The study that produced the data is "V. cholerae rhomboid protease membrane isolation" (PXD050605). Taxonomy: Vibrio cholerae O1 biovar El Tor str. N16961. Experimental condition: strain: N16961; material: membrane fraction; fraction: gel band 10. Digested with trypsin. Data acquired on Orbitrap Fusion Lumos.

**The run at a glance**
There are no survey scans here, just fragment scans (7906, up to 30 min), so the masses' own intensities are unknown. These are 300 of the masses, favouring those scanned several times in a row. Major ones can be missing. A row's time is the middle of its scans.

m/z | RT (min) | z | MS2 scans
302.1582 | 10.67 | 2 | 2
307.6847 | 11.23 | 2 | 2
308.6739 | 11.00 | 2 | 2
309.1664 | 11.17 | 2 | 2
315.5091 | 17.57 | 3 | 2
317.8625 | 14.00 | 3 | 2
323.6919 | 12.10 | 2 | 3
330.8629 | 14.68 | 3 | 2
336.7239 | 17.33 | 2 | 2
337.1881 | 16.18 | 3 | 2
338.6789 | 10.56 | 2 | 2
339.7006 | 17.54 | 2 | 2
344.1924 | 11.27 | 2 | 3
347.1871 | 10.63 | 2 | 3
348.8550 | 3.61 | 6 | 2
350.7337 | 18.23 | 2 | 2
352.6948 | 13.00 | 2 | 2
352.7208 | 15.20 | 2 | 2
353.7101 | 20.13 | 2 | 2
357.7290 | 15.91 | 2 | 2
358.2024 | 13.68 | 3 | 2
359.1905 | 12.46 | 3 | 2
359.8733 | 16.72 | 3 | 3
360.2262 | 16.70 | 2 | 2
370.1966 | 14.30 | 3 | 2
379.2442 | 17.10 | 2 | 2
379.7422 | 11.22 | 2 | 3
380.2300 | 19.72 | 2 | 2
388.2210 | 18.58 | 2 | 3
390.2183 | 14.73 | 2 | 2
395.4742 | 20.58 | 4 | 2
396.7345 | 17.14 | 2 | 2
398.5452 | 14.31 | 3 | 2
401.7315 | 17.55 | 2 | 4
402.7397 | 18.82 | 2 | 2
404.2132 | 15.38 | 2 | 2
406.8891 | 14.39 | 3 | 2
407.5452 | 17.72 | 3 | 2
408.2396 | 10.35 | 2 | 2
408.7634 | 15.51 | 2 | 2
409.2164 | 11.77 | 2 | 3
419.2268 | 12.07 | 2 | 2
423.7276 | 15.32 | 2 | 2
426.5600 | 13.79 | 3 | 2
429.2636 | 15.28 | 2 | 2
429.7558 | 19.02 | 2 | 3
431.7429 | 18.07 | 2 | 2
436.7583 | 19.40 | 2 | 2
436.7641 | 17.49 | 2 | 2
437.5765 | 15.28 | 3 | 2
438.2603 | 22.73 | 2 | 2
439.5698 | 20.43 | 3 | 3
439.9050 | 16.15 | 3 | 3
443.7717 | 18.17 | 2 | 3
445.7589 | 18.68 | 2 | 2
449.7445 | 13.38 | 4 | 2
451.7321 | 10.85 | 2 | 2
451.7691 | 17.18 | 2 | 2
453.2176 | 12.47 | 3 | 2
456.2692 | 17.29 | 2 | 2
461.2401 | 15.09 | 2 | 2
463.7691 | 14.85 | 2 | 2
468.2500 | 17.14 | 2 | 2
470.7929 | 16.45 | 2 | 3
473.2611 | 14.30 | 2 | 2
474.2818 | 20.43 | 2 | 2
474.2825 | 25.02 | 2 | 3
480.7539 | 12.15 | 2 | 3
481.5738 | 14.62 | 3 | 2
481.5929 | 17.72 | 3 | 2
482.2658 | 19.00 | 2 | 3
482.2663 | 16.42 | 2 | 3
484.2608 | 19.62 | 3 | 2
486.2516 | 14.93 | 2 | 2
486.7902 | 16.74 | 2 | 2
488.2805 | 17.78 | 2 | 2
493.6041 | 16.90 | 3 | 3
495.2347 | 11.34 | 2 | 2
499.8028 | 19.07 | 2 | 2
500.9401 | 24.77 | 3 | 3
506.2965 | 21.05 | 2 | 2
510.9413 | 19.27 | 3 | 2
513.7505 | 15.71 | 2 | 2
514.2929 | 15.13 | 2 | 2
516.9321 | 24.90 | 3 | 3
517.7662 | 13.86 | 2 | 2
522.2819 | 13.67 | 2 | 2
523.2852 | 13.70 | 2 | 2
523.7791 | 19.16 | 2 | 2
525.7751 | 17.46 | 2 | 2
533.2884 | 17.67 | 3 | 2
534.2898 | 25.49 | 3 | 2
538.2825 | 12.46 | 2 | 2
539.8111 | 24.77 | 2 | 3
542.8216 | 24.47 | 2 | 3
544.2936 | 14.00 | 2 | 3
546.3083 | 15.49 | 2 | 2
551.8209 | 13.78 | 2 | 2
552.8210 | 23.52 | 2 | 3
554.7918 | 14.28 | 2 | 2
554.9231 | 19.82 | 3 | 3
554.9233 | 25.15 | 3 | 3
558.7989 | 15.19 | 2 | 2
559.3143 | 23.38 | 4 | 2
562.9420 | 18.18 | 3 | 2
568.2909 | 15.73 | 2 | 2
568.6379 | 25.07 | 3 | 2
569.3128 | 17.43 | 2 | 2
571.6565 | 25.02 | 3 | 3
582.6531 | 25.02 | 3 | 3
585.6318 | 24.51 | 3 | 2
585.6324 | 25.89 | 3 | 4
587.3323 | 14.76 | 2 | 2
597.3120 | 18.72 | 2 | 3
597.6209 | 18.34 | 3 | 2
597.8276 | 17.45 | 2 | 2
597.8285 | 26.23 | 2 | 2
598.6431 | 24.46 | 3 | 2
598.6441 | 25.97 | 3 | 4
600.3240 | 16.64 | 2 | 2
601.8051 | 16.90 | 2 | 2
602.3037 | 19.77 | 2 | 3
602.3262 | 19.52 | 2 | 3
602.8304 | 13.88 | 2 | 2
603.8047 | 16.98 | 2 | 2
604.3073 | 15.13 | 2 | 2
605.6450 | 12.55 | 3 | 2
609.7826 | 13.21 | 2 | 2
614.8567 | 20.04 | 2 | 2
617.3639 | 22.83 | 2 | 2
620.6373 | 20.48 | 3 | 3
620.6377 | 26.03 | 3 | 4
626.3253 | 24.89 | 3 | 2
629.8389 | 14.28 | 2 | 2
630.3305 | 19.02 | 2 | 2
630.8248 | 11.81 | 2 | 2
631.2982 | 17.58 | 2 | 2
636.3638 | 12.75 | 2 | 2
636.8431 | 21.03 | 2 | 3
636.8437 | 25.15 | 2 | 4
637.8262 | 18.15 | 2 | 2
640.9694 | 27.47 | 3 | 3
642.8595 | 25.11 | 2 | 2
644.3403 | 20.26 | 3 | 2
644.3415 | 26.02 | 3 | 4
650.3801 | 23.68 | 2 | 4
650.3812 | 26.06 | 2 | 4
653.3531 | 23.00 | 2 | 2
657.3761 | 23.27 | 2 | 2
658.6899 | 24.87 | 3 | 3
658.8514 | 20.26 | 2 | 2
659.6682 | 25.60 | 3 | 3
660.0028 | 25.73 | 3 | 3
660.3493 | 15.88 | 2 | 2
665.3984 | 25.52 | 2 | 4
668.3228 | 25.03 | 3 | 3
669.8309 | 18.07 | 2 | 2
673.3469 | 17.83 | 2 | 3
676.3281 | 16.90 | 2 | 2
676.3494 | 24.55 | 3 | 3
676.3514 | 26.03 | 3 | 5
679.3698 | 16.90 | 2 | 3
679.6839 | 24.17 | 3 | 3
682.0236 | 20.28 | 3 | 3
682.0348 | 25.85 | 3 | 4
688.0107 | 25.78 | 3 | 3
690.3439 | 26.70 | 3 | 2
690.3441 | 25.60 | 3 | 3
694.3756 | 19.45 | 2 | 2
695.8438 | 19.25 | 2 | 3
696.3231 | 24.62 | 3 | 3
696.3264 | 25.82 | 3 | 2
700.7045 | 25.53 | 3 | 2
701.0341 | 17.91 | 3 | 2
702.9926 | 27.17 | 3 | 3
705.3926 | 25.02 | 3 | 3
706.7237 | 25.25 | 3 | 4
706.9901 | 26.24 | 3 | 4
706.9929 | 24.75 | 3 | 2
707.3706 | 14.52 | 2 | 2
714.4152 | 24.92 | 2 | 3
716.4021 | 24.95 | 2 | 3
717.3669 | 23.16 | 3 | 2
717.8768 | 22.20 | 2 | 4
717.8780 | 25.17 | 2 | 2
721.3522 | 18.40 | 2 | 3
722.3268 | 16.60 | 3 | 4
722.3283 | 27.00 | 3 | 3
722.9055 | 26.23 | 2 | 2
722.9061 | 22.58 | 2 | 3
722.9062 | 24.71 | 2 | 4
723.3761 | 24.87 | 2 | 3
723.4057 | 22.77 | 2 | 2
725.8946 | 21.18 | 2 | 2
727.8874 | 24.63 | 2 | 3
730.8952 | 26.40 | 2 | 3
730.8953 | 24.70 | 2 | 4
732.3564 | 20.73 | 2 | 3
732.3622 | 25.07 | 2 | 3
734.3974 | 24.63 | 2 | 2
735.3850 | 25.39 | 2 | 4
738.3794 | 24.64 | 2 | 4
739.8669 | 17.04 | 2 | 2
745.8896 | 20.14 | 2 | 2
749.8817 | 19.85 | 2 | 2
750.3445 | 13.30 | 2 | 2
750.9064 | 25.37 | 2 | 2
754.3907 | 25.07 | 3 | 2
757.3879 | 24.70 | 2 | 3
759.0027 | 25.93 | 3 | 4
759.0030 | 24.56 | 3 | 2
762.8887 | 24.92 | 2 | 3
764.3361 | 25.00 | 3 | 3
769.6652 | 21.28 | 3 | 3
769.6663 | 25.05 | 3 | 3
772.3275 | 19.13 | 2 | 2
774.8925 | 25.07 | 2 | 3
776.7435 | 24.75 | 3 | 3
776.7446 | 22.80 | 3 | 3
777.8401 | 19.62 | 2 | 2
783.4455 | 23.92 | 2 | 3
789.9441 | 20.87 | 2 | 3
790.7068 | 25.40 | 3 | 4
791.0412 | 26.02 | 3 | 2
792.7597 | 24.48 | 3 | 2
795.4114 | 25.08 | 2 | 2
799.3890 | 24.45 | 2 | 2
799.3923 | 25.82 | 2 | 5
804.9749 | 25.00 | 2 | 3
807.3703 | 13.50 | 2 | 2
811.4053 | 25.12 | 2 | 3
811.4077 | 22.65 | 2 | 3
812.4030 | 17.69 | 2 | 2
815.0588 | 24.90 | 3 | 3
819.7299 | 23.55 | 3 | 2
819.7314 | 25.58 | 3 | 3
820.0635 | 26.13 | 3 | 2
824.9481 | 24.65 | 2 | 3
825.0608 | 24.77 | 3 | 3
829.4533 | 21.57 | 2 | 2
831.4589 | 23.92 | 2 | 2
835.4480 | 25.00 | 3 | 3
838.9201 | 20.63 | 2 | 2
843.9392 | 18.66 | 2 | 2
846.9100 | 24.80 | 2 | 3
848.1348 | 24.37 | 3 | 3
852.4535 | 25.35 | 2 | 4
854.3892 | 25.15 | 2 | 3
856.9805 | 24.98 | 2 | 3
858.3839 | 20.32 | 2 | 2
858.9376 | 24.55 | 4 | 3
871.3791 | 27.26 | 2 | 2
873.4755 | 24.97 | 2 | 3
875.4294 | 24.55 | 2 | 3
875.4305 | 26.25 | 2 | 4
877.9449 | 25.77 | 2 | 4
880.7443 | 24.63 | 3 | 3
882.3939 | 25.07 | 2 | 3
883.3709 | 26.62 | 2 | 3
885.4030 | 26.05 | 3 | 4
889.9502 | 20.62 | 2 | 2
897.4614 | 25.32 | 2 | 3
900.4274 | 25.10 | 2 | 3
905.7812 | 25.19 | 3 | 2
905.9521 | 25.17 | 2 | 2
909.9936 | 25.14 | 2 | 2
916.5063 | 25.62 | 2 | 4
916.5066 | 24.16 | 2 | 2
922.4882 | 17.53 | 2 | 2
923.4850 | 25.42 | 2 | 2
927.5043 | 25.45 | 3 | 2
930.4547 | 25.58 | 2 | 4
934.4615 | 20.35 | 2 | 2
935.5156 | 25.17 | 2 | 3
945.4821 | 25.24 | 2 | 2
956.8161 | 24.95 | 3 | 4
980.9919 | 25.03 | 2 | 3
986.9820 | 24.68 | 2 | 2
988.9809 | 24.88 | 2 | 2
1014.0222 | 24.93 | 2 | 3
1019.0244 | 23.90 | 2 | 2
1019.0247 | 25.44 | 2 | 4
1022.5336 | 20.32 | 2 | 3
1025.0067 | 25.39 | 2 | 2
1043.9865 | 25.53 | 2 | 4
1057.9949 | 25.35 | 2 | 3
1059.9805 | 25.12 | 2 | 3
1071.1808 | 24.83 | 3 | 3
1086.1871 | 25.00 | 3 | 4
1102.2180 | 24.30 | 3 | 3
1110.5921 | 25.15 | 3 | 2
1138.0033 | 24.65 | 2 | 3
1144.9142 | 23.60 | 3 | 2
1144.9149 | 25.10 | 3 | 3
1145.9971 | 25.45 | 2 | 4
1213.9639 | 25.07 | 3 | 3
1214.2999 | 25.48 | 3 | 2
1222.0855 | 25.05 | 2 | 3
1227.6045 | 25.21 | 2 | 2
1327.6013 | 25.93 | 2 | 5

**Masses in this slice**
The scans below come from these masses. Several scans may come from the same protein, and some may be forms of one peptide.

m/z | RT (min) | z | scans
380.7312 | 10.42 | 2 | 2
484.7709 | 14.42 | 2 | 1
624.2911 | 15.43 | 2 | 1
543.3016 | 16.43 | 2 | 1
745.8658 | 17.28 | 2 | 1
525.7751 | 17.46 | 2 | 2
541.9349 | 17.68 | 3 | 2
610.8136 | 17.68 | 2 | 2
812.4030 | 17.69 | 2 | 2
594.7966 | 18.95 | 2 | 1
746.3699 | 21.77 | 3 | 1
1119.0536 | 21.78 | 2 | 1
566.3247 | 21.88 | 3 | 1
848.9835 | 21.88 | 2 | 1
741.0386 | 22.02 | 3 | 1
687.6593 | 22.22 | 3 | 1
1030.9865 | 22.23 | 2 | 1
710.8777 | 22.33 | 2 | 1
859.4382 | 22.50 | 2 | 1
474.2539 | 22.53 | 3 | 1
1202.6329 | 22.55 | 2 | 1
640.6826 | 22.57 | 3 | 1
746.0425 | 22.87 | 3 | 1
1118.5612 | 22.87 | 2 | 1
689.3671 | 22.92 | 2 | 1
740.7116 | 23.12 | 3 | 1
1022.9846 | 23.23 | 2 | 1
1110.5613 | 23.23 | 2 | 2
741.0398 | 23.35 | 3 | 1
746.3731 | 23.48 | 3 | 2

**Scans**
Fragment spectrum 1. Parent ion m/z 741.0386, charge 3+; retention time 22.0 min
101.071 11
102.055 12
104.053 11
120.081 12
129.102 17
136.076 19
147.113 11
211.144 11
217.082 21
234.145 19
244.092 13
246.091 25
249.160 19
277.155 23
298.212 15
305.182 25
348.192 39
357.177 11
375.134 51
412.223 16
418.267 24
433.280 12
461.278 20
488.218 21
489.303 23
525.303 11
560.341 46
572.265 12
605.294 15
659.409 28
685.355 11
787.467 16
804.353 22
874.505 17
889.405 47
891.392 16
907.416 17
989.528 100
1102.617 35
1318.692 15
What each peak is: y10 (989.528); b3 (375.134); y6 (560.341); y11 (1102.617); y7 (659.409); b2 (246.091); y3 (305.182); y4 (418.267); y5 (489.303); b7 (804.353); b4 (488.218); int. SE (217.082); y2 (234.145); y9 (874.505); y1-H2O (129.102); y8 (787.467); y13 (1318.692); int. NE (244.092); Imm-E (102.055); int. NEI (357.177); Imm-Q (101.071); Imm-M (104.053); y1 (147.113)
Candidate sequences:
1. MNEISTQVSELN(deam)SQVAALASK	confident
Source protein: Major outer membrane lipoprotein Lpp (lpp, Q9KNA6)

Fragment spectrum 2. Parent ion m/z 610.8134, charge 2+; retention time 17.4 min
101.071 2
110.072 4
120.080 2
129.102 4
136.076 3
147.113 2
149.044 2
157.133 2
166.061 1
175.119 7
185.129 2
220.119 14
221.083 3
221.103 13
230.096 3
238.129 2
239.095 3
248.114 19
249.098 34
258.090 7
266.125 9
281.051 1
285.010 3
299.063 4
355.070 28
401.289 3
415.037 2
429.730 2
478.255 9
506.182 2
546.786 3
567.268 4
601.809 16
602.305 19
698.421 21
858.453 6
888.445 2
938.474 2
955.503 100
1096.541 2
What each peak is: y8 (955.503); b2-NH3 (249.098); y6 (698.421); parent-NH3(2+) (602.305); b2-H2O (248.114); parent-H2O(2+) (601.809); y8(2+) (478.255); b2 (266.125); int. PC(cam) (258.090); y1 (175.119); y7 (858.453); Imm-H (110.072); int. PC(cam)-CO (230.096); y9(2+) (546.786); y3 (401.289); y8-NH3 (938.474); b4-NH3 (506.182); a1 (101.071); a2 (238.129); y7(2+) (429.730)
Candidate sequences:
1. QHPC(cam)PAELLR	confident
Source protein: Tryptophanase (tnaA, Q9KN05)

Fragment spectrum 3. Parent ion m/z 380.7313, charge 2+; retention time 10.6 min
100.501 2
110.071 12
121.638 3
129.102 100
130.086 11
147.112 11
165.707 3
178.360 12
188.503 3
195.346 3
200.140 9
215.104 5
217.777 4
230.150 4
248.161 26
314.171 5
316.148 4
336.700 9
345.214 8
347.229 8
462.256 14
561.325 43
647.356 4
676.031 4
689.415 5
What each peak is: y1-H2O (129.102); y5 (561.325); y2 (248.161); y4 (462.256); y1 (147.112); y1-NH3 (130.086); b2 (200.140); y6-NH3(2+) (336.700); y3 (347.229); y6(2+) (345.214); y6 (689.415); int. VDV (314.171); int. VD (215.104); y2-H2O (230.150); int. DVT (316.148)
Candidate sequences:
1. AKVDVTK	confident
Source protein: Large ribosomal subunit protein uL1 (rplA, Q9KV33)

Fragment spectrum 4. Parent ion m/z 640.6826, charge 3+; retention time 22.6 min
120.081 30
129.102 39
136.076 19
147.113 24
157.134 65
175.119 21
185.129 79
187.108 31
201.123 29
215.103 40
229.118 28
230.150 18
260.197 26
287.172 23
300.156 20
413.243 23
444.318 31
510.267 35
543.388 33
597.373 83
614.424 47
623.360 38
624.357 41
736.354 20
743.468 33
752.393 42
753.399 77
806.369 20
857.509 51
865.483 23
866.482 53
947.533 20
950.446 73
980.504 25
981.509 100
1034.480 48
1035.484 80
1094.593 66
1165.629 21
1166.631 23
What each peak is: b8 (950.446); y8 (857.509); y6 (614.424); b2 (215.103); y1-H2O (129.102); y5 (543.388); y7 (743.468); y4 (444.318); a2 (187.108); y2 (260.197); y1 (147.113); int. EAV (300.156); Imm-Y (136.076)
Candidate sequences:
1. VDVTKEYDINEAVALLK	confident
Source protein: Large ribosomal subunit protein uL1 (rplA, Q9KV33)
Further peaks fit a co-eluting peptide: LALDLEIATYR, 2+, precursor 639.36. Ions: y1 (175.119); b2 (185.129); b4 (413.243); y4 (510.267); y6 (752.393); y7 (865.483); y8 (980.504)

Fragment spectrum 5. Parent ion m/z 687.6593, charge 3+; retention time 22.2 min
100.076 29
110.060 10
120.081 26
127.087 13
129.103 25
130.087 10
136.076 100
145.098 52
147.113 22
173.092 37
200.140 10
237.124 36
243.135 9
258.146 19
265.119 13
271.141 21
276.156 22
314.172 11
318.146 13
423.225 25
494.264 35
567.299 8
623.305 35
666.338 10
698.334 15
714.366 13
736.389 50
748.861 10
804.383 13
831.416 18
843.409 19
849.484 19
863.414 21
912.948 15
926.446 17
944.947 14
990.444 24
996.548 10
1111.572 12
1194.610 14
What each peak is: Imm-Y (136.076); a2 (145.098); y6 (736.389); b2 (173.092); int. TY-CO (237.124); y4 (494.264); y5 (623.305); Imm-F (120.081); y3 (423.225); y1-H2O (129.103); y1 (147.113); y2 (276.156); y14(2+) (863.414); y2-H2O (258.146); y14-CH4SO(2+) (831.416); y11(2+) (698.334); y15-CH4SO(2+) (912.948); y10-CH4SO (1194.610); y15(2+) (944.947); int. TY (265.119); y13-NH3(2+) (804.383); b3-H2O (318.146); y9 (1111.572); int. IEA (314.172); y8 (996.548); y1-NH3 (130.087); y12(2+) (748.861); y11-CH4SO(2+) (666.338); int. IE (243.135)
Candidate sequences:
1. ATYTQTHM(ox)DFIIEAFEK	confident
Source protein: Tryptophanase (tnaA, Q9KN05)

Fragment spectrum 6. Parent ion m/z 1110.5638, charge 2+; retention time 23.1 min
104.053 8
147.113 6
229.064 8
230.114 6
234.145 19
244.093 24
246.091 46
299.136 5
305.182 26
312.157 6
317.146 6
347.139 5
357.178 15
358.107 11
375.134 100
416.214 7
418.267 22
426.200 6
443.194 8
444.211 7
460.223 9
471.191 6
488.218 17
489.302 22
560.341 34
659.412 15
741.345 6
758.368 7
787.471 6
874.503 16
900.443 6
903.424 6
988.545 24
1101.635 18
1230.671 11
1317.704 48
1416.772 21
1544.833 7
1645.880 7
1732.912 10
Against scan 1, this peptide measures about 0.98 Da lighter. Shared peaks include that scan's y2, y3, y4, y5, y6, y7, y8 and y9. Moved by the same mass: scan 1's y10 to 988.545, y11 to 1101.635, y13 to 1317.704.
What each peak is: b3 (375.134); y13 (1317.704); b2 (246.091); y6 (560.341); y3 (305.182); int. NE (244.093); y10 (988.545); y5 (489.302); y4 (418.267); y14 (1416.772); y2 (234.145); y11 (1101.635); b4 (488.218); y9 (874.503); int. NEI (357.178); y7 (659.412); b3-NH3 (358.107); y12 (1230.671); y17 (1732.912); a4 (460.223); Imm-M (104.053); b2-NH3 (229.064); y15 (1544.833); int. NEIS (444.211); int. STQV (416.214); y16 (1645.880); b4-NH3 (471.191); b8 (903.424); int. STQ (317.146); y8 (787.471); int. TQ (230.114); y1 (147.113); a3 (347.139); int. STQ-H2O (299.136)
Candidate sequences:
1. MNEISTQVSELNSQVAALASK	confident
Source protein: Major outer membrane lipoprotein Lpp (lpp, Q9KNA6)

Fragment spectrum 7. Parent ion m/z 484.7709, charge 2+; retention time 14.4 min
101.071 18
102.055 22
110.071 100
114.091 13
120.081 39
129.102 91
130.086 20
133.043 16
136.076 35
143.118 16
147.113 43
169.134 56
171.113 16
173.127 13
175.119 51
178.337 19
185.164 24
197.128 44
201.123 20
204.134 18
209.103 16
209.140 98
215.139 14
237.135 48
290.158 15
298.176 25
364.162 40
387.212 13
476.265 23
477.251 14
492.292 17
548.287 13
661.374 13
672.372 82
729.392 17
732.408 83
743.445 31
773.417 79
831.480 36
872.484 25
What each peak is: Imm-H (110.071); a2 (209.140); y1-H2O (129.102); y7 (732.408); b2 (237.135); y1 (147.113); y3 (364.162); y8 (831.480); parent-NH3(2+) (476.265); y1-NH3 (130.086); y2 (204.134); b5 (492.292); int. VA (171.113); int. VA-CO (143.118); Imm-C(cam) (133.043); b3-H2O (290.158); y4 (477.251); y5 (548.287); y6 (661.374)
Candidate sequences:
1. HVAIALC(cam)GK	confident
Source protein: Bifunctional aspartokinase/homoserine dehydrogenase (VC_2684, Q9KNP7)

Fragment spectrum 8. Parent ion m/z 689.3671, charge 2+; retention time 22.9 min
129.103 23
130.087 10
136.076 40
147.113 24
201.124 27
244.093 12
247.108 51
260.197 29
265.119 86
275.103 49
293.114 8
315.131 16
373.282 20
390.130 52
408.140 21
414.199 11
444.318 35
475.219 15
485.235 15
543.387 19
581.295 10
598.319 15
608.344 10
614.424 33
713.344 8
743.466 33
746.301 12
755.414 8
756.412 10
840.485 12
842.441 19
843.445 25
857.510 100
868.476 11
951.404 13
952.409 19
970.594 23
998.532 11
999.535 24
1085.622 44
Against scan 4, the neutral mass is about 542.31 Da lighter. Recurring here: that scan's y1, y2, y4, y5, y6, y7 and y8. Shifted by that mass: that scan's b8 to 408.140 (b3 here).
What each peak is: y8 (857.510); a2 (265.119); b3-H2O (390.130); b2-H2O (275.103); y10 (1085.622); Imm-Y (136.076); y4 (444.318); y6 (614.424); y7 (743.466); y2 (260.197); y1 (147.113); y1-H2O (129.103); y9 (970.594); b3 (408.140); y3 (373.282); y5 (543.387); int. NEA (315.131); b6-H2O (746.301); y8-NH3 (840.485); int. NE (244.093); int. NEAV (414.199); y1-NH3 (130.087); b2 (293.114)
Candidate sequences:
1. EYDINEAVALLK	confident
Source protein: Large ribosomal subunit protein uL1 (rplA, Q9KV33)
Further peaks fit a co-eluting peptide: SEDDKAAYAIGVSFANYLK, 3+, precursor 688.01. Ions: y5 (608.344); y6 (755.414); y7 (842.441); b9 (951.404); y9 (998.532)

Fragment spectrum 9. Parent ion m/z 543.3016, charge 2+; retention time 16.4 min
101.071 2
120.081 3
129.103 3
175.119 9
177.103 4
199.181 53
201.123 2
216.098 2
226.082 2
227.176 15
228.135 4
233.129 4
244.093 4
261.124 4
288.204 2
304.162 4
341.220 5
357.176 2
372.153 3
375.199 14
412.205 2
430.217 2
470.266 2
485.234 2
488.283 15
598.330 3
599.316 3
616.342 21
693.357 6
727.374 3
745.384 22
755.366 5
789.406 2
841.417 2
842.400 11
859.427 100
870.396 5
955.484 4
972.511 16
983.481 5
What each peak is: y7 (859.427); a2 (199.181); y6 (745.384); y5 (616.342); y8 (972.511); b2 (227.176); y4 (488.283); y3 (375.199); y7-NH3 (842.400); y1 (175.119); b3 (341.220); y8-NH3 (955.484); y2 (304.162); int. NE (244.093); int. LN (228.135); int. NEQ (372.153); y5-NH3 (599.316); y6-H2O (727.374); int. LNEQ (485.234); int. NE-H2O (226.082); y7-H2O (841.417); int. NE-CO (216.098); int. LNE (357.176); y7(2+) (430.217); b4 (470.266); Imm-Q (101.071)
Candidate sequences:
1. LLNEQLAER	confident
Source protein: Bifunctional aspartokinase/homoserine dehydrogenase (VC_2684, Q9KNP7)

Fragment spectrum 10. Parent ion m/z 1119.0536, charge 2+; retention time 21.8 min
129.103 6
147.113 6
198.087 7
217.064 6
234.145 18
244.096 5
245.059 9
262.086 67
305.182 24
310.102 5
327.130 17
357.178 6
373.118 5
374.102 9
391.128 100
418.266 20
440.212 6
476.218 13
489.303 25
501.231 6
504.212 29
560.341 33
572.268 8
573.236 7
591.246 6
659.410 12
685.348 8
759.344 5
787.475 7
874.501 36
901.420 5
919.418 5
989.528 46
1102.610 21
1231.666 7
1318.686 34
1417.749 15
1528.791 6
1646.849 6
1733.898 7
Against scan 1, the neutral mass is about 16.00 Da heavier. The peaks in common include that scan's y5, y6, y7, y8, y9, y10, y11 and y13. Moved by the same mass: that scan's b2 to 262.086, b3 to 391.128, b4 to 504.212.
What each peak is: b3 (391.128); b2 (262.086); y10 (989.528); y9 (874.501); y13 (1318.686); y6 (560.341); b4 (504.212); y5 (489.303); y3 (305.182); y11 (1102.610); y4 (418.266); y2 (234.145); b3-CH4SO (327.130); y14 (1417.749); a4 (476.218); y7 (659.410); b2-NH3 (245.059); b3-NH3 (374.102); b5-H2O (573.236); y8 (787.475); b2-CH4SO (198.087); y17 (1733.898); b4-CH4SO (440.212); int. NEI (357.178); y1-H2O (129.103); y15-NH3 (1528.791); b5 (591.246); y1 (147.113); y16 (1646.849); b8 (919.418); b3-H2O (373.118)
Candidate sequences:
1. M(ox)NEISTQVSELN(deam)SQVAALASK	confident
Source protein: Major outer membrane lipoprotein Lpp (lpp, Q9KNA6)

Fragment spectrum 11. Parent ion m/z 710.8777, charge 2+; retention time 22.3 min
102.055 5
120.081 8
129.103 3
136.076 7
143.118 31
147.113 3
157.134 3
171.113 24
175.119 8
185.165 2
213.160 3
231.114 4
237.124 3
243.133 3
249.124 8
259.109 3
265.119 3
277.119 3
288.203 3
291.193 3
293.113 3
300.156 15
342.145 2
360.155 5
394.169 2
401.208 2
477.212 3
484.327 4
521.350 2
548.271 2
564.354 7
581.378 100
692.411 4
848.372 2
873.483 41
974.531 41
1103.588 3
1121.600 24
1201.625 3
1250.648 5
What each peak is: y5 (581.378); y7 (873.483); y8 (974.531); a2 (143.118); b2 (171.113); y9 (1121.600); b3 (300.156); y1 (175.119); int. FT (249.124); Imm-F (120.081); Imm-Y (136.076); y5-NH3 (564.354); y10 (1250.648); Imm-E (102.055); int. FT-H2O (231.114); y6-H2O (692.411); y4 (484.327); int. EF (277.119); y2 (288.203); int. TY-CO (237.124); int. YE (293.113); int. TY (265.119); int. LE (243.133); int. EF-H2O (259.109); y9-H2O (1103.588); int. VL (213.160); b5 (548.271); int. VL-CO (185.165)
Candidate sequences:
1. GLEFTYEPPVLR	confident
Source protein: Tryptophanase (tnaA, Q9KN05)

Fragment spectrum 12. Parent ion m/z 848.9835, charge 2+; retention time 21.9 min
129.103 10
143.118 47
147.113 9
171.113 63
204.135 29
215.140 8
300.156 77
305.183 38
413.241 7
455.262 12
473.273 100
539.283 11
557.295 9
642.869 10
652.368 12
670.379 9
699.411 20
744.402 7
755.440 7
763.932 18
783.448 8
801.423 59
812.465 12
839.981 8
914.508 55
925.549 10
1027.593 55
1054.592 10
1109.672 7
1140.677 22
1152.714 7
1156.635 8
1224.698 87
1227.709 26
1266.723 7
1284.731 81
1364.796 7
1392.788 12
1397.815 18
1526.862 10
What each peak is: y5 (473.273); b12 (1224.698); y13 (1284.731); b3 (300.156); b2 (171.113); y8 (801.423); y9 (914.508); y10 (1027.593); a2 (143.118); y3 (305.183); y2 (204.135); y12 (1227.709); y11 (1140.677); y14(2+) (699.411); y15(2+) (763.932); y14 (1397.815); b7-H2O (652.368); b14 (1392.788); y5-H2O (455.262); b6-H2O (539.283); y1-H2O (129.103); y15 (1526.862); y13(2+) (642.869); y1 (147.113); b6 (557.295); b7 (670.379); parent-H2O(2+) (839.981); y13-H2O (1266.723); a14 (1364.796); b4 (413.241); b11 (1109.672); y7 (744.402)
Candidate sequences:
1. AVEIGSLLLGRDPATGK	confident
Source protein: Tryptophanase (tnaA, Q9KN05)

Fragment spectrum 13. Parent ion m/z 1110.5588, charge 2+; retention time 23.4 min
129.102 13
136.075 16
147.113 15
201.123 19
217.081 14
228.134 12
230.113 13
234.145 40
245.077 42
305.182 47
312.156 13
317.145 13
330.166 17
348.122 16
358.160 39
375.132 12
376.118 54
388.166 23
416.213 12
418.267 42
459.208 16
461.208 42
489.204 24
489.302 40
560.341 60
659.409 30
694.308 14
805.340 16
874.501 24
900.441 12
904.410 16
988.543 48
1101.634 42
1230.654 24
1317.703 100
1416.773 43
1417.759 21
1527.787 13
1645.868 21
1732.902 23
Same precursor as scan 6 and at about the same time. The peaks in common include that scan's y9, y10, y11, y12, y13, y14, y16 and y17.
What each peak is: y13 (1317.703); y6 (560.341); y10 (988.543); y3 (305.182); y14 (1416.773); y4 (418.267); y11 (1101.634); y5 (489.302); y2 (234.145); y7 (659.409); y12 (1230.654); y9 (874.501); y17 (1732.902); y16 (1645.868); int. IS (201.123); int. EIS (330.166); y1 (147.113); int. SE (217.081); y1-H2O (129.102); int. STQ (317.145); int. TQ (230.113); int. EIS-H2O (312.156); y15-NH3 (1527.787); b3 (375.132); int. QV (228.134); int. STQV (416.213)
Candidate sequences:
1. MNEISTQVSELNSQVAALASK	confident
Source protein: Major outer membrane lipoprotein Lpp (lpp, Q9KNA6)

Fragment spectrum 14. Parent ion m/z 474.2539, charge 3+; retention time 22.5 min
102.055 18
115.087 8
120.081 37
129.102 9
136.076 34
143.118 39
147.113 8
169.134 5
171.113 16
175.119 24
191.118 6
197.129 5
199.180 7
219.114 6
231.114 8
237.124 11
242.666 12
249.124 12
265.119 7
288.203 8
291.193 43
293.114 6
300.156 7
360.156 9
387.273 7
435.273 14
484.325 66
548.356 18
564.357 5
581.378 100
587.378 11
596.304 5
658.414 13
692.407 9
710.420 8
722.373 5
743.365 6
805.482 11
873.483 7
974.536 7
Same neutral mass as scan 11, at another charge and at about the same time. The peaks in common include that scan's b2, b3, y1, y2, y4, y5, y7 and y8.
What each peak is: y5 (581.378); y4 (484.325); y5(2+) (291.193); a2 (143.118); Imm-F (120.081); Imm-Y (136.076); y1 (175.119); Imm-E (102.055); b2 (171.113); y4(2+) (242.666); int. FT (249.124); int. TY-CO (237.124); y6-H2O (692.407); y6 (710.420); y2 (288.203); int. FT-H2O (231.114); y7 (873.483); b3 (300.156); y8 (974.536); int. TY (265.119); y3 (387.273); int. YE (293.114); int. PV (197.129); y5-NH3 (564.357); int. PV-CO (169.134)
Candidate sequences:
1. GLEFTYEPPVLR	confident
Source protein: Tryptophanase (tnaA, Q9KN05)

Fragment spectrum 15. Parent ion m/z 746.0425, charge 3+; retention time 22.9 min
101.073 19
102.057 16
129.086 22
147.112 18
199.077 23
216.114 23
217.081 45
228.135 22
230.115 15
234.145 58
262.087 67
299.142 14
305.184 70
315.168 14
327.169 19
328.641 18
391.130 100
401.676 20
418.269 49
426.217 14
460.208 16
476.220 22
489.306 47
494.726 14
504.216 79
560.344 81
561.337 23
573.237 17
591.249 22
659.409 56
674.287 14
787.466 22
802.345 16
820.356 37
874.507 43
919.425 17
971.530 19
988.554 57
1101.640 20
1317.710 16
Relative to scan 10, the neutral mass is about 0.99 Da lighter. The peaks in common include that scan's y2, y3, y4, y5, y6, y7, y8 and y9. Moved by the same mass: scan 10's y10 to 988.554, y11 to 1101.640, y13 to 1317.710.
What each peak is: b3 (391.130); y6 (560.344); b4 (504.216); y3 (305.184); b2 (262.087); y2 (234.145); y10 (988.554); y7 (659.409); y4 (418.269); y5 (489.306); int. SE (217.081); y9 (874.507); b7 (820.356); y8 (787.466); b5 (591.249); int. QV (228.135); a4 (476.220); y11 (1101.640); y10-NH3 (971.530); Imm-Q (101.073); y1 (147.112); b5-H2O (573.237); b8 (919.425); Imm-E (102.057); y13 (1317.710); b7-H2O (802.345); int. TQ (230.115); int. QVS (315.168); b6-H2O (674.287)
Candidate sequences:
1. M(ox)NEISTQVSELNSQVAALASK	confident
Source protein: Major outer membrane lipoprotein Lpp (lpp, Q9KNA6)

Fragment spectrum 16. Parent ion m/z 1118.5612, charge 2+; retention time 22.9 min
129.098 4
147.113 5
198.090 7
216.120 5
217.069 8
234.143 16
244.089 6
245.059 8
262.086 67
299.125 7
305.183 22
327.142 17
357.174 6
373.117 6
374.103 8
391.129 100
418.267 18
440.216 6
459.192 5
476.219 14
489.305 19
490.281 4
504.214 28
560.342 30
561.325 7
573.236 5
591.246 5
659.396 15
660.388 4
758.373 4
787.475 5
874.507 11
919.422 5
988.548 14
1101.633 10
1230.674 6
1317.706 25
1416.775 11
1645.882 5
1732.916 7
The same neutral mass as scan 15, at another charge and at about the same time. Recurring here: that scan's y4, y5, y6, y8, y9, y10, y11 and y13.
What each peak is: b3 (391.129); b2 (262.086); y6 (560.342); b4 (504.214); y13 (1317.706); y3 (305.183); y5 (489.305); y4 (418.267); y2 (234.143); y10 (988.548); a4 (476.219); y14 (1416.775); y9 (874.507); y11 (1101.633); b2-NH3 (245.059); b3-NH3 (374.103); y17 (1732.916); b2-CH4SO (198.090); b4-CH4SO (440.216); y12 (1230.674); b3-H2O (373.117); b5 (591.246); b5-H2O (573.236); y1 (147.113); y8 (787.475); y16 (1645.882); b8 (919.422)
Candidate sequences:
1. M(ox)NEISTQVSELNSQVAALASK	confident
Source protein: Major outer membrane lipoprotein Lpp (lpp, Q9KNA6)

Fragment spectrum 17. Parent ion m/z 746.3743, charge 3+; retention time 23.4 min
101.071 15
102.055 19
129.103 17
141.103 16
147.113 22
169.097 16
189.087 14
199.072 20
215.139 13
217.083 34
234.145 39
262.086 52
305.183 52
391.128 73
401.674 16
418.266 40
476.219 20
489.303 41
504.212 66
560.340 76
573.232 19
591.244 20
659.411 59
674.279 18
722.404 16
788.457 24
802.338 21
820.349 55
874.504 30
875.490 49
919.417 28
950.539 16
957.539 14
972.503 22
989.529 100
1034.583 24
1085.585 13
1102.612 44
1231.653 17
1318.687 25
The same neutral mass as scan 10, at another charge, but 2 min later. A modification may sit on another residue here, which would move the fragments between the two sites. Recurring here: that scan's y3, y4, y5, y6, y7, y10, y11 and y13.
What each peak is: y10 (989.529); y6 (560.340); b3 (391.128); b4 (504.212); y7 (659.411); b7 (820.349); b2 (262.086); y3 (305.183); y9 (875.490); y11 (1102.612); y5 (489.303); y4 (418.266); y2 (234.145); int. SE (217.083); b8 (919.417); y13 (1318.687); y8 (788.457); y1 (147.113); y10-NH3 (972.503); b7-H2O (802.338); a4 (476.219); b5 (591.244); int. SE-H2O (199.072); b5-H2O (573.232); Imm-E (102.055); b6-H2O (674.279); y1-H2O (129.103); y12 (1231.653); Imm-Q (101.071); int. ST (189.087); y11-NH3 (1085.585)
Candidate sequences:
1. M(ox)NEISTQVSELNSQ(deam)VAALASK	probable
Source protein: Major outer membrane lipoprotein Lpp (lpp, Q9KNA6)

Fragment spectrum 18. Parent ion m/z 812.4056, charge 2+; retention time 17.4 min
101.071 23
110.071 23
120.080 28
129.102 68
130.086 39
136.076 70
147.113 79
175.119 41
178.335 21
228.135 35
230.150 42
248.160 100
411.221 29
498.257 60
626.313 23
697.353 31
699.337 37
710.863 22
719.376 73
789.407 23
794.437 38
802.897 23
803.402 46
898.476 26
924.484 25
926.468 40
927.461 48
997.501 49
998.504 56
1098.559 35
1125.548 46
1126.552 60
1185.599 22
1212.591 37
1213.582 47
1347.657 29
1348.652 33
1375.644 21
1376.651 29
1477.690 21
What each peak is: y2 (248.160); y1 (147.113); y12(2+) (719.376); Imm-Y (136.076); y1-H2O (129.102); b10 (1126.552); y4 (498.257); b9 (998.504); b8 (927.461); b11 (1213.582); parent-H2O(2+) (803.402); y2-H2O (230.150); y1-NH3 (130.086); int. NI (228.135); a10 (1098.559); a12 (1348.652); y6 (697.353); y3 (411.221); b12 (1376.651); y8 (924.484); y5 (626.313); Imm-Q (101.071); y12-NH3(2+) (710.863); b13 (1477.690)
Candidate sequences:
1. AN(deam)ERIDNIAQSYTK	likely
2. ANERIDN(deam)IAQSYTK	unlikely
3. ANERIDNIAQSYTK via the M+1 peak	unlikely
Source protein: Major outer membrane lipoprotein Lpp (lpp, Q9KNA6)

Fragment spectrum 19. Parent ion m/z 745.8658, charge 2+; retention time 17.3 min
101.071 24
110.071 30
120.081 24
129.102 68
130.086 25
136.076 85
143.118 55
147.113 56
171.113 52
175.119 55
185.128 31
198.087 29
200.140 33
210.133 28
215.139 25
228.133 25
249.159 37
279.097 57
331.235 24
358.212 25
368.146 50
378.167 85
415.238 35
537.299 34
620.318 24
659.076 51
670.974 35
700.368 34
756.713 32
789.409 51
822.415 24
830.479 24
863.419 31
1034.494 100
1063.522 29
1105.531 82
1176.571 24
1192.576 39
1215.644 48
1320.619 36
What each peak is: y8 (1034.494); Imm-Y (136.076); y9 (1105.531); y1-H2O (129.102); y1 (147.113); a2 (143.118); b2 (171.113); y12 (1320.619); y4 (537.299); y5 (700.368); a3 (200.140); y6 (863.419); b3 (228.133); y1-NH3 (130.086); y10 (1176.571); Imm-Q (101.071)
Candidate sequences:
1. VAGSAAGNYYYQVK	confident
Source protein: Bifunctional aspartokinase/homoserine dehydrogenase (VC_2684, Q9KNP7)

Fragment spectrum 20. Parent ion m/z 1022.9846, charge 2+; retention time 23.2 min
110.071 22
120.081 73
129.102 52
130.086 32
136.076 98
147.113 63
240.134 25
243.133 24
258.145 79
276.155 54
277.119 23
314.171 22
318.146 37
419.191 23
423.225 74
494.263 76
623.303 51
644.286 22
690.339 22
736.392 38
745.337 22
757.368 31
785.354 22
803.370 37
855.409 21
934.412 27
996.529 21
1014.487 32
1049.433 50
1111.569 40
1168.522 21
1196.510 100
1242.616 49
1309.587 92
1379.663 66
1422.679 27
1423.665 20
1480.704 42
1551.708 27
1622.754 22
Relative to scan 5, the neutral mass is about 16.00 Da lighter. Shared peaks include scan 5's y1, y2, y3, y4, y5, y6, y8 and y9. Moved by the same mass, divided by the ion's charge: scan 5's y11(2+) to 690.339, y14(2+) to 855.409.
What each peak is: b10 (1196.510); Imm-Y (136.076); b11 (1309.587); y2-H2O (258.145); y4 (494.263); y3 (423.225); Imm-F (120.081); y11 (1379.663); y1 (147.113); y2 (276.155); y1-H2O (129.102); y5 (623.303); b9 (1049.433); y10 (1242.616); y12 (1480.704); y9 (1111.569); y6 (736.392); b3-H2O (318.146); b7 (803.370); y1-NH3 (130.086); parent-NH3(2+) (1014.487); b13 (1551.708); b8 (934.412); b12 (1422.679); int. IE (243.133); int. FE (277.119); b4-H2O (419.191); y11(2+) (690.339); Imm-H (110.071); int. IEA (314.171); b14 (1622.754); b7-H2O (785.354); y14(2+) (855.409); y8 (996.529)
Candidate sequences:
1. ATYTQTHMDFIIEAFEK	confident
Source protein: Tryptophanase (tnaA, Q9KN05)

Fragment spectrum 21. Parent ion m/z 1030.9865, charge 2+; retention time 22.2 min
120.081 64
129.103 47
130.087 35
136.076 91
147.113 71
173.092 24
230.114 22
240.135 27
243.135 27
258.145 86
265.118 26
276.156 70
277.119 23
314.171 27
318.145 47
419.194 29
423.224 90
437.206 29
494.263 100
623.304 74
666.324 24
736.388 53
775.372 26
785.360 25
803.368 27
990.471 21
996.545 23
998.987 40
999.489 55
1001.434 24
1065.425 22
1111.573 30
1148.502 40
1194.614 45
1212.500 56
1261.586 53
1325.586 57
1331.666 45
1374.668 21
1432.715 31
Same neutral mass as scan 5, at another charge and at about the same time. Recurring here: that scan's y1, y2, y3, y4, y5, y6, y8 and y9.
What each peak is: y4 (494.263); Imm-Y (136.076); y3 (423.224); y2-H2O (258.145); y5 (623.304); y1 (147.113); y2 (276.156); Imm-F (120.081); b11 (1325.586); b10 (1212.500); parent-CH4SO(2+) 13C (999.489); y6 (736.388); b11-CH4SO (1261.586); y1-H2O (129.103); b3-H2O (318.145); y10-CH4SO (1194.614); y11-CH4SO (1331.666); parent-CH4SO(2+) (998.987); b10-CH4SO (1148.502); y1-NH3 (130.087); y12-CH4SO (1432.715); y9 (1111.573); b4-H2O (419.194); b4 (437.206); b7 (803.368); int. IEA (314.171); int. IE (243.135); a7 (775.372); int. TY (265.118); b7-H2O (785.360); b2 (173.092); b9-CH4SO (1001.434); y8 (996.545); int. FE (277.119); int. TQ (230.114); b9 (1065.425); b12-CH4SO (1374.668)
Candidate sequences:
1. ATYTQTHM(ox)DFIIEAFEK	confident
Source protein: Tryptophanase (tnaA, Q9KN05)

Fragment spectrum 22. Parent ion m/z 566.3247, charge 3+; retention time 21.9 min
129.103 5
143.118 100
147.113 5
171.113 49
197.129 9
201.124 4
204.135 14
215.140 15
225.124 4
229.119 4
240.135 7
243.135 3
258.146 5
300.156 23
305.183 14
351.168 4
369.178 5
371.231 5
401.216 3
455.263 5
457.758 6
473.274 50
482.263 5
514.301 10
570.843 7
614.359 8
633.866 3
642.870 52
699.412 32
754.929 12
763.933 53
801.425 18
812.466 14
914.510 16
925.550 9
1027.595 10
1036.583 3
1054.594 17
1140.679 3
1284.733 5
Same neutral mass as scan 12, at another charge and at about the same time. Shared peaks include that scan's y8, y9, y10, y11, y13, y13(2+), y14(2+) and y15(2+).
What each peak is: a2 (143.118); y15(2+) (763.933); y13(2+) (642.870); y5 (473.274); b2 (171.113); y14(2+) (699.412); b3 (300.156); y8 (801.425); y9 (914.510); int. EI-CO (215.140); y3 (305.183); y2 (204.135); y15-H2O(2+) (754.929); y10 (1027.595); y10(2+) (514.301); y12(2+) (614.359); y11(2+) (570.843); int. IGS-H2O (240.135); y9(2+) (457.758); y1 (147.113); int. IGSL (371.231); y1-H2O (129.103); y13 (1284.733); y5-H2O (455.263); int. IGS (258.146); int. VE (229.119); int. SL (201.124); int. EI-H2O (225.124); int. EI (243.135); y13-H2O(2+) (633.866); y8(2+) (401.216); y11 (1140.679)
Candidate sequences:
1. AVEIGSLLLGRDPATGK	confident
Source protein: Tryptophanase (tnaA, Q9KN05)

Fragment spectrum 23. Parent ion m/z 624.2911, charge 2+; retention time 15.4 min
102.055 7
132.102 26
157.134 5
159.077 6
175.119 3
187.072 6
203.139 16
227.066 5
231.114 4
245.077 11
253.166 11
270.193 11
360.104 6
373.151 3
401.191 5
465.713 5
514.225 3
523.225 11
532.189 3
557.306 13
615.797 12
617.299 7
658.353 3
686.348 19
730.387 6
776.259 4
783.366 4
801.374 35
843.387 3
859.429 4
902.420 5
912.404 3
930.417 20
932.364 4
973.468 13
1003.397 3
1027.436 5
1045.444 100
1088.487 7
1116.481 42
What each peak is: b9 (1045.444); b10 (1116.481); b7 (801.374); y1 (132.102); b8 (930.417); b6 (686.348); y2 (203.139); b5 (557.306); b2-NH3 (253.166); b9(2+) (523.225); b2 (270.193); int. ED (245.077); Imm-E (102.055); a10 (1088.487); int. DED (360.104); int. TG (159.077); int. GE (187.072); a8 (902.420); b7(2+) (401.191); b9-H2O (1027.436); b8(2+) (465.713); int. ED-H2O (227.066); b7-H2O (783.366); b9-H2O(2+) (514.225); a6 (658.353); b8-H2O (912.404)
Candidate sequences:
1. IRTGEEDEDAI	confident
Source protein: Nitrogen regulatory protein P-II (VC_2239, Q9KPX3)
Further peaks fit a co-eluting peptide: QFNELNEAQR, 2+, precursor 624.80. Ions: y1 (175.119); y5 (617.299); y6 (730.387); y7 (859.429); y8 (973.468)

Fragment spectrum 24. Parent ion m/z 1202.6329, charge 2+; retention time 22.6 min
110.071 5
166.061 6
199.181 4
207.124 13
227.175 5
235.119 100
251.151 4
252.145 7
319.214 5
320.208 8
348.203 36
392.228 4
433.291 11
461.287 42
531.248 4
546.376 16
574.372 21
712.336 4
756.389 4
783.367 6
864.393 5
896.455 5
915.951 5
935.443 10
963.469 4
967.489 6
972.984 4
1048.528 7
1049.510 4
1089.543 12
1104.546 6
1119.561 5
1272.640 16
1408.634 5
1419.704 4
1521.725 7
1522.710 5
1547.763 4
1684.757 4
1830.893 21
What each peak is: b4 (461.287); int. LPH (348.203); b5 (574.372); y16 (1830.893); y11 (1272.640); a5 (546.376); y19(2+) (1089.543); a4 (433.291); y6 (783.367); y9 (1104.546); y8 (967.489); y7 (896.455); y16(2+) (915.951); Imm-H (110.071); b2 (227.175); y13 (1547.763); y5 (712.336); y12 (1419.704); y17-H2O(2+) (963.469); a2 (199.181)
Candidate sequences:
1. LLPHIPADQFPAHALAC(cam)ELYK	confident
Source protein: Tryptophanase (tnaA, Q9KN05)

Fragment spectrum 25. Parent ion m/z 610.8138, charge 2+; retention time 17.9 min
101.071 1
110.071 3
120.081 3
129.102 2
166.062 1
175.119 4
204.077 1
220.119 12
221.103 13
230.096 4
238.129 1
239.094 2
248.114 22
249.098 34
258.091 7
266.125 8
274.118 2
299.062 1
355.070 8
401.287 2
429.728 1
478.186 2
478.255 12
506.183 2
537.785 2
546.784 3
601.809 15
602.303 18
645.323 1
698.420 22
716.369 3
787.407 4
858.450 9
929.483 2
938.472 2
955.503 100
The same precursor as scan 2 and at about the same time. Recurring here: that scan's y1, y3, y6, y7, y7(2+), y8, y8(2+) and y9(2+).
What each peak is: y8 (955.503); b2-NH3 (249.098); y6 (698.420); b2-H2O (248.114); parent-NH3(2+) (602.303); parent-H2O(2+) (601.809); y8(2+) (478.255); y7 (858.450); b2 (266.125); int. PC(cam) (258.091); y1 (175.119); int. PC(cam)-CO (230.096); Imm-H (110.071); y9(2+) (546.784); y3 (401.287); y8-NH3 (938.472); b4-NH3 (506.183); a2 (238.129); y7(2+) (429.728); a1 (101.071)
Candidate sequences:
1. QHPC(cam)PAELLR	confident
Source protein: Tryptophanase (tnaA, Q9KN05)

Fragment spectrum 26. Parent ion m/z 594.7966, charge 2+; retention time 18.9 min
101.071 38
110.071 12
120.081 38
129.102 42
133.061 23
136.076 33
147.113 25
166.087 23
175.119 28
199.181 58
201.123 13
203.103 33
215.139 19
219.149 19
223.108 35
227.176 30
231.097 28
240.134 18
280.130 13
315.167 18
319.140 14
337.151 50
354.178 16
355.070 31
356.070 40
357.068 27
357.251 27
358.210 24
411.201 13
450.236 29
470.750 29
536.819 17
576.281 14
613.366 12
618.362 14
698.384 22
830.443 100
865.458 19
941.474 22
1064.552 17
What each peak is: y7 (830.443); y1-H2O (129.102); Imm-Q (101.071); Imm-F (120.081); a2 (203.103); y8-H2O(2+) (470.750); b2 (231.097); y3 (357.251); y1 (147.113); y8-NH3 (941.474); y5 (618.362)
Candidate sequences:
1. TEQPDFNPLK	confident
Source protein: Protein BatD (F0M16_10245, A0A5Q6PJB1)

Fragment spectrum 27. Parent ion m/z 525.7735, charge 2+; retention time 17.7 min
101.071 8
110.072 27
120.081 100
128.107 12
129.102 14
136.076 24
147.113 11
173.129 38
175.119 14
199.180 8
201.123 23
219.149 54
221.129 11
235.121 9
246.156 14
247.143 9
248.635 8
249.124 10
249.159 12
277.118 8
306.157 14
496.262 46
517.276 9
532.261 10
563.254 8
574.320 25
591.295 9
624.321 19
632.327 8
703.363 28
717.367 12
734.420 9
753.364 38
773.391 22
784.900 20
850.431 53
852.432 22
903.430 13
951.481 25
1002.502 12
What each peak is: Imm-F (120.081); y7 (850.431); a2 (173.129); y6 (703.363); y5 (574.320); y8 (951.481); b2 (201.123); y1-H2O (129.102); y1 (147.113); Imm-Q (101.071)
Candidate sequences:
1. VTFEADQLK	probable
Source protein: Large ribosomal subunit protein uL1 (rplA, Q9KV33)

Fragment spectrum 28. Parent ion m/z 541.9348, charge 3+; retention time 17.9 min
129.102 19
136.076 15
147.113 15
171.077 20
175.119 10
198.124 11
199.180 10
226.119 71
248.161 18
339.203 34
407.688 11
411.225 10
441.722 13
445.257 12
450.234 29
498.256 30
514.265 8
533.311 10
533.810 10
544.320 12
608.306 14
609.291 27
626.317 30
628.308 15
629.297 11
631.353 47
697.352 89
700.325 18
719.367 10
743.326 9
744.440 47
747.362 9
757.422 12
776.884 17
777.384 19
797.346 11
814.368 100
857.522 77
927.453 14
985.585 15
What each peak is: b7 (814.368); y6 (697.352); y4 (498.256); y5 (626.317); y5-NH3 (609.291); y1-H2O (129.102); y13(2+) 13C (777.384); y2 (248.161); b6 (700.325); y13(2+) (776.884); y1 (147.113); Imm-Y (136.076); y5-H2O (608.306); b8 (927.453); b7-NH3 (797.346); b7(2+) (407.688); y3 (411.225); y12(2+) (719.367); int. N(deam)ERI (514.265)
Candidate sequences:
1. AN(deam)ERIDNIAQSYTK	confident
Source protein: Major outer membrane lipoprotein Lpp (lpp, Q9KNA6)

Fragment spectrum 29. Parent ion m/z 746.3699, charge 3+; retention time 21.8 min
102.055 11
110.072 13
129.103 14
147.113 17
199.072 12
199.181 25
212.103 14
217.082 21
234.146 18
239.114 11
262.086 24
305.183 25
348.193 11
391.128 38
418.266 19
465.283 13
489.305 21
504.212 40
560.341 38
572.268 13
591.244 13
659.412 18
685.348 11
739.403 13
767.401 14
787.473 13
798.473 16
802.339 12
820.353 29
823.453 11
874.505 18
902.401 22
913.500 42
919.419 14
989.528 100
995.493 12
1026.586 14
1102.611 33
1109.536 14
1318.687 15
Same neutral mass as scan 10, at another charge and at about the same time. Shared peaks include scan 10's y5, y6, y7, y8, y9, y10, y11 and y13.
What each peak is: y10 (989.528); b4 (504.212); y6 (560.341); b3 (391.128); y11 (1102.611); b7 (820.353); y3 (305.183); b2 (262.086); b8-NH3 (902.401); y5 (489.305); int. SE (217.082); y4 (418.266); y9 (874.505); y7 (659.412); y2 (234.146); y1 (147.113); y13 (1318.687); y1-H2O (129.103); b8 (919.419); b5 (591.244); y8 (787.473); int. SE-H2O (199.072); b7-H2O (802.339); Imm-E (102.055)
Candidate sequences:
1. M(ox)NEISTQVSELN(deam)SQVAALASK	confident
Source protein: Major outer membrane lipoprotein Lpp (lpp, Q9KNA6)

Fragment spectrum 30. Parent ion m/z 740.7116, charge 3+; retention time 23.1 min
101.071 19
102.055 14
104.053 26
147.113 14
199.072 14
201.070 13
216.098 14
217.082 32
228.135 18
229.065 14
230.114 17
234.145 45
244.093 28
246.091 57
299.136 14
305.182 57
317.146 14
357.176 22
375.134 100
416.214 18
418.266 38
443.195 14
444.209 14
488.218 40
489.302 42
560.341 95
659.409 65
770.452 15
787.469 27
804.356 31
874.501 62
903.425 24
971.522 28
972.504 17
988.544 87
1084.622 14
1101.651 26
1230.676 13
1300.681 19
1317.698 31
Same neutral mass as scan 6, in a different charge state and at about the same time. The peaks in common include scan 6's y5, y6, y7, y8, y9, y10, y12 and y13.
What each peak is: b3 (375.134); y6 (560.341); y10 (988.544); y7 (659.409); y9 (874.501); b2 (246.091); y3 (305.182); y2 (234.145); y5 (489.302); b4 (488.218); y4 (418.266); int. SE (217.082); b7 (804.356); y13 (1317.698); y10-NH3 (971.522); int. NE (244.093); y8 (787.469); Imm-M (104.053); b8 (903.425); int. NEI (357.176); y13-NH3 (1300.681); Imm-Q (101.071); int. QV (228.135); int. STQV (416.214); int. TQ (230.114); Imm-E (102.055); int. STQ (317.146); int. SQ (216.098); y1 (147.113); b2-NH3 (229.065); int. SE-H2O (199.072); int. NEIS (444.209); int. STQ-H2O (299.136); y12 (1230.676)
Candidate sequences:
1. MNEISTQVSELNSQVAALASK	confident
Source protein: Major outer membrane lipoprotein Lpp (lpp, Q9KNA6)

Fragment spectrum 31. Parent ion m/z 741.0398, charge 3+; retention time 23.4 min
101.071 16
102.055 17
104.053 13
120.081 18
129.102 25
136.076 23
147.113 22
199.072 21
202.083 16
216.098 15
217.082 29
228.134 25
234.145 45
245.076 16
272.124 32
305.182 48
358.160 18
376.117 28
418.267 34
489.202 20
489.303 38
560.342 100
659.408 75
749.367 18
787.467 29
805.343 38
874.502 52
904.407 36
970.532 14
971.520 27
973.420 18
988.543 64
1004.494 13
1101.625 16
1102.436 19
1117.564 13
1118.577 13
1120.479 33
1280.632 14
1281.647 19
Same precursor as scan 1. A modification may sit on another residue here, which would move the fragments between the two sites. The peaks in common include that scan's y2, y3, y4, y5, y6, y7, y8 and y9.
What each peak is: y6 (560.342); y7 (659.408); y10 (988.543); y9 (874.502); y3 (305.182); y2 (234.145); y5 (489.303); b7 (805.343); b8 (904.407); y4 (418.267); b10 (1120.479); int. SE (217.082); y8 (787.467); b3 (376.117); y10-NH3 (971.520); y1-H2O (129.102); int. QV (228.134); y1 (147.113); int. SE-H2O (199.072); b4 (489.202); b9-H2O (973.420); int. N(deam)EI (358.160); Imm-E (102.055); Imm-Q (101.071); y11 (1101.625); int. N(deam)E (245.076); int. NS (202.083); int. SQ (216.098); y10-H2O (970.532); Imm-M (104.053)
Candidate sequences:
1. MN(deam)EISTQVSELNSQVAALASK	probable
Source protein: Major outer membrane lipoprotein Lpp (lpp, Q9KNA6)

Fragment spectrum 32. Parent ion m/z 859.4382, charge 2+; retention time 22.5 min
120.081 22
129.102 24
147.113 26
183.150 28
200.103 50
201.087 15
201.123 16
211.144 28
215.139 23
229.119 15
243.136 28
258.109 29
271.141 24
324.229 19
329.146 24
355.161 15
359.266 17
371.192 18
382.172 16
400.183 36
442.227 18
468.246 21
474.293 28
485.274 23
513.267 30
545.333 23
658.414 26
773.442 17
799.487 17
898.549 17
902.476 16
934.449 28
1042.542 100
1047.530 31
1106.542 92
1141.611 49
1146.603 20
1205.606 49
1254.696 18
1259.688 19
What each peak is: y10-CH4SO (1042.542); y10 (1106.542); b3 (200.103); y11 (1205.606); y11-CH4SO (1141.611); b5 (400.183); b6 (513.267); int. GAE (258.109); int. EL (243.136); y4 (474.293); y1 (147.113); y6 (658.414); y1-H2O (129.102); b4 (271.141); int. AGAE (329.146); a6 (485.274); int. EL-CO (215.139); y5 (545.333); y12-CH4SO (1254.696); int. GAEL (371.192); y7 (773.442); y3 (359.266); y8 (902.476); b5-H2O (382.172); int. DL-CO (201.123); int. AE (201.087); int. DL (229.119)
Candidate sequences:
1. AAGAELVGM(ox)EDLADLVK	confident
Source protein: Large ribosomal subunit protein uL1 (rplA, Q9KV33)

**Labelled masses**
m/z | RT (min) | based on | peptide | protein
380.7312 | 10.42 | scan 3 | AKVDVTK | rplA
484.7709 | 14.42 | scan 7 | HVAIALC(cam)GK | Bifunctional aspartokinase/homoserine dehydrogenase (Q9KNP7)
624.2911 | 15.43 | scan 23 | IRTGEEDEDAI | Nitrogen regulatory protein P-II (Q9KPX3)
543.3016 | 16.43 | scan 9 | LLNEQLAER | Bifunctional aspartokinase/homoserine dehydrogenase (Q9KNP7)
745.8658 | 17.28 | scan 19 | VAGSAAGNYYYQVK | Bifunctional aspartokinase/homoserine dehydrogenase (Q9KNP7)
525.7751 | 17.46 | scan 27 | VTFEADQLK | rplA
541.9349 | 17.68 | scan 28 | AN(deam)ERIDNIAQSYTK | lpp
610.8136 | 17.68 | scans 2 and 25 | QHPC(cam)PAELLR | tnaA
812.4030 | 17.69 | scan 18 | AN(deam)ERIDNIAQSYTK (modification uncertain) | lpp
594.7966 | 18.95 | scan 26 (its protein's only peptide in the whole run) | TEQPDFNPLK | Protein BatD (A0A5Q6PJB1) (rests on one peptide)
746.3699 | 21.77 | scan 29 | M(ox)NEISTQVSELN(deam)SQVAALASK | lpp
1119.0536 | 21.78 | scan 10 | M(ox)NEISTQVSELN(deam)SQVAALASK | lpp
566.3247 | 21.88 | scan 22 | AVEIGSLLLGRDPATGK | tnaA
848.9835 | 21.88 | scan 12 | AVEIGSLLLGRDPATGK | tnaA
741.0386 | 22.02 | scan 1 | MNEISTQVSELN(deam)SQVAALASK | lpp
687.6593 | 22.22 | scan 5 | ATYTQTHM(ox)DFIIEAFEK | tnaA
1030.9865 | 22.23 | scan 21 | ATYTQTHM(ox)DFIIEAFEK | tnaA
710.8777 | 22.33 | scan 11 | GLEFTYEPPVLR | tnaA
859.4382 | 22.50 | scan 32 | AAGAELVGM(ox)EDLADLVK | rplA
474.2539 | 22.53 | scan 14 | GLEFTYEPPVLR | tnaA
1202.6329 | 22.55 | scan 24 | LLPHIPADQFPAHALAC(cam)ELYK | tnaA
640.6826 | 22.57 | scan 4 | VDVTKEYDINEAVALLK | rplA
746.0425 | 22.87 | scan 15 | M(ox)NEISTQVSELNSQVAALASK | lpp
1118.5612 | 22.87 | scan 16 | M(ox)NEISTQVSELNSQVAALASK | lpp
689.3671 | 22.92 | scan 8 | EYDINEAVALLK | rplA
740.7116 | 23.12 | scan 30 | MNEISTQVSELNSQVAALASK | lpp
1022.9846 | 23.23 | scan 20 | ATYTQTHMDFIIEAFEK | tnaA
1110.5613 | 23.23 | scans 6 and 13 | MNEISTQVSELNSQVAALASK | lpp
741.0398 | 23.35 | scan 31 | MN(deam)EISTQVSELNSQVAALASK | lpp
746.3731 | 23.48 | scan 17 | M(ox)NEISTQVSELNSQ(deam)VAALASK | lpp

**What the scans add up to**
- Scans 1, 6, 10, 13, 15, 16, 17, 18, 28, 29, 30 and 31: 2 peptides of Major outer membrane lipoprotein Lpp (lpp, Q9KNA6). These scans cover residues 68-88 and 106-119 of its 119 residues.
- Scans 2, 5, 11, 12, 14, 20, 21, 22, 24 and 25: 5 peptides of Tryptophanase (tnaA, Q9KN05). These scans cover residues 367-387, 393-419, 425-441 and 451-462 of its 472 residues.
- Scans 3, 4, 8, 27 and 32: 5 peptides of Large ribosomal subunit protein uL1 (rplA, Q9KV33). These scans cover residues 13-31, 89-105 and 178-186 of its 233 residues.
- Scans 7, 9 and 19: 3 peptides of Bifunctional aspartokinase/homoserine dehydrogenase (VC_2684, Q9KNP7). These scans cover residues 450-458, 567-580 and 710-718 of its 803 residues.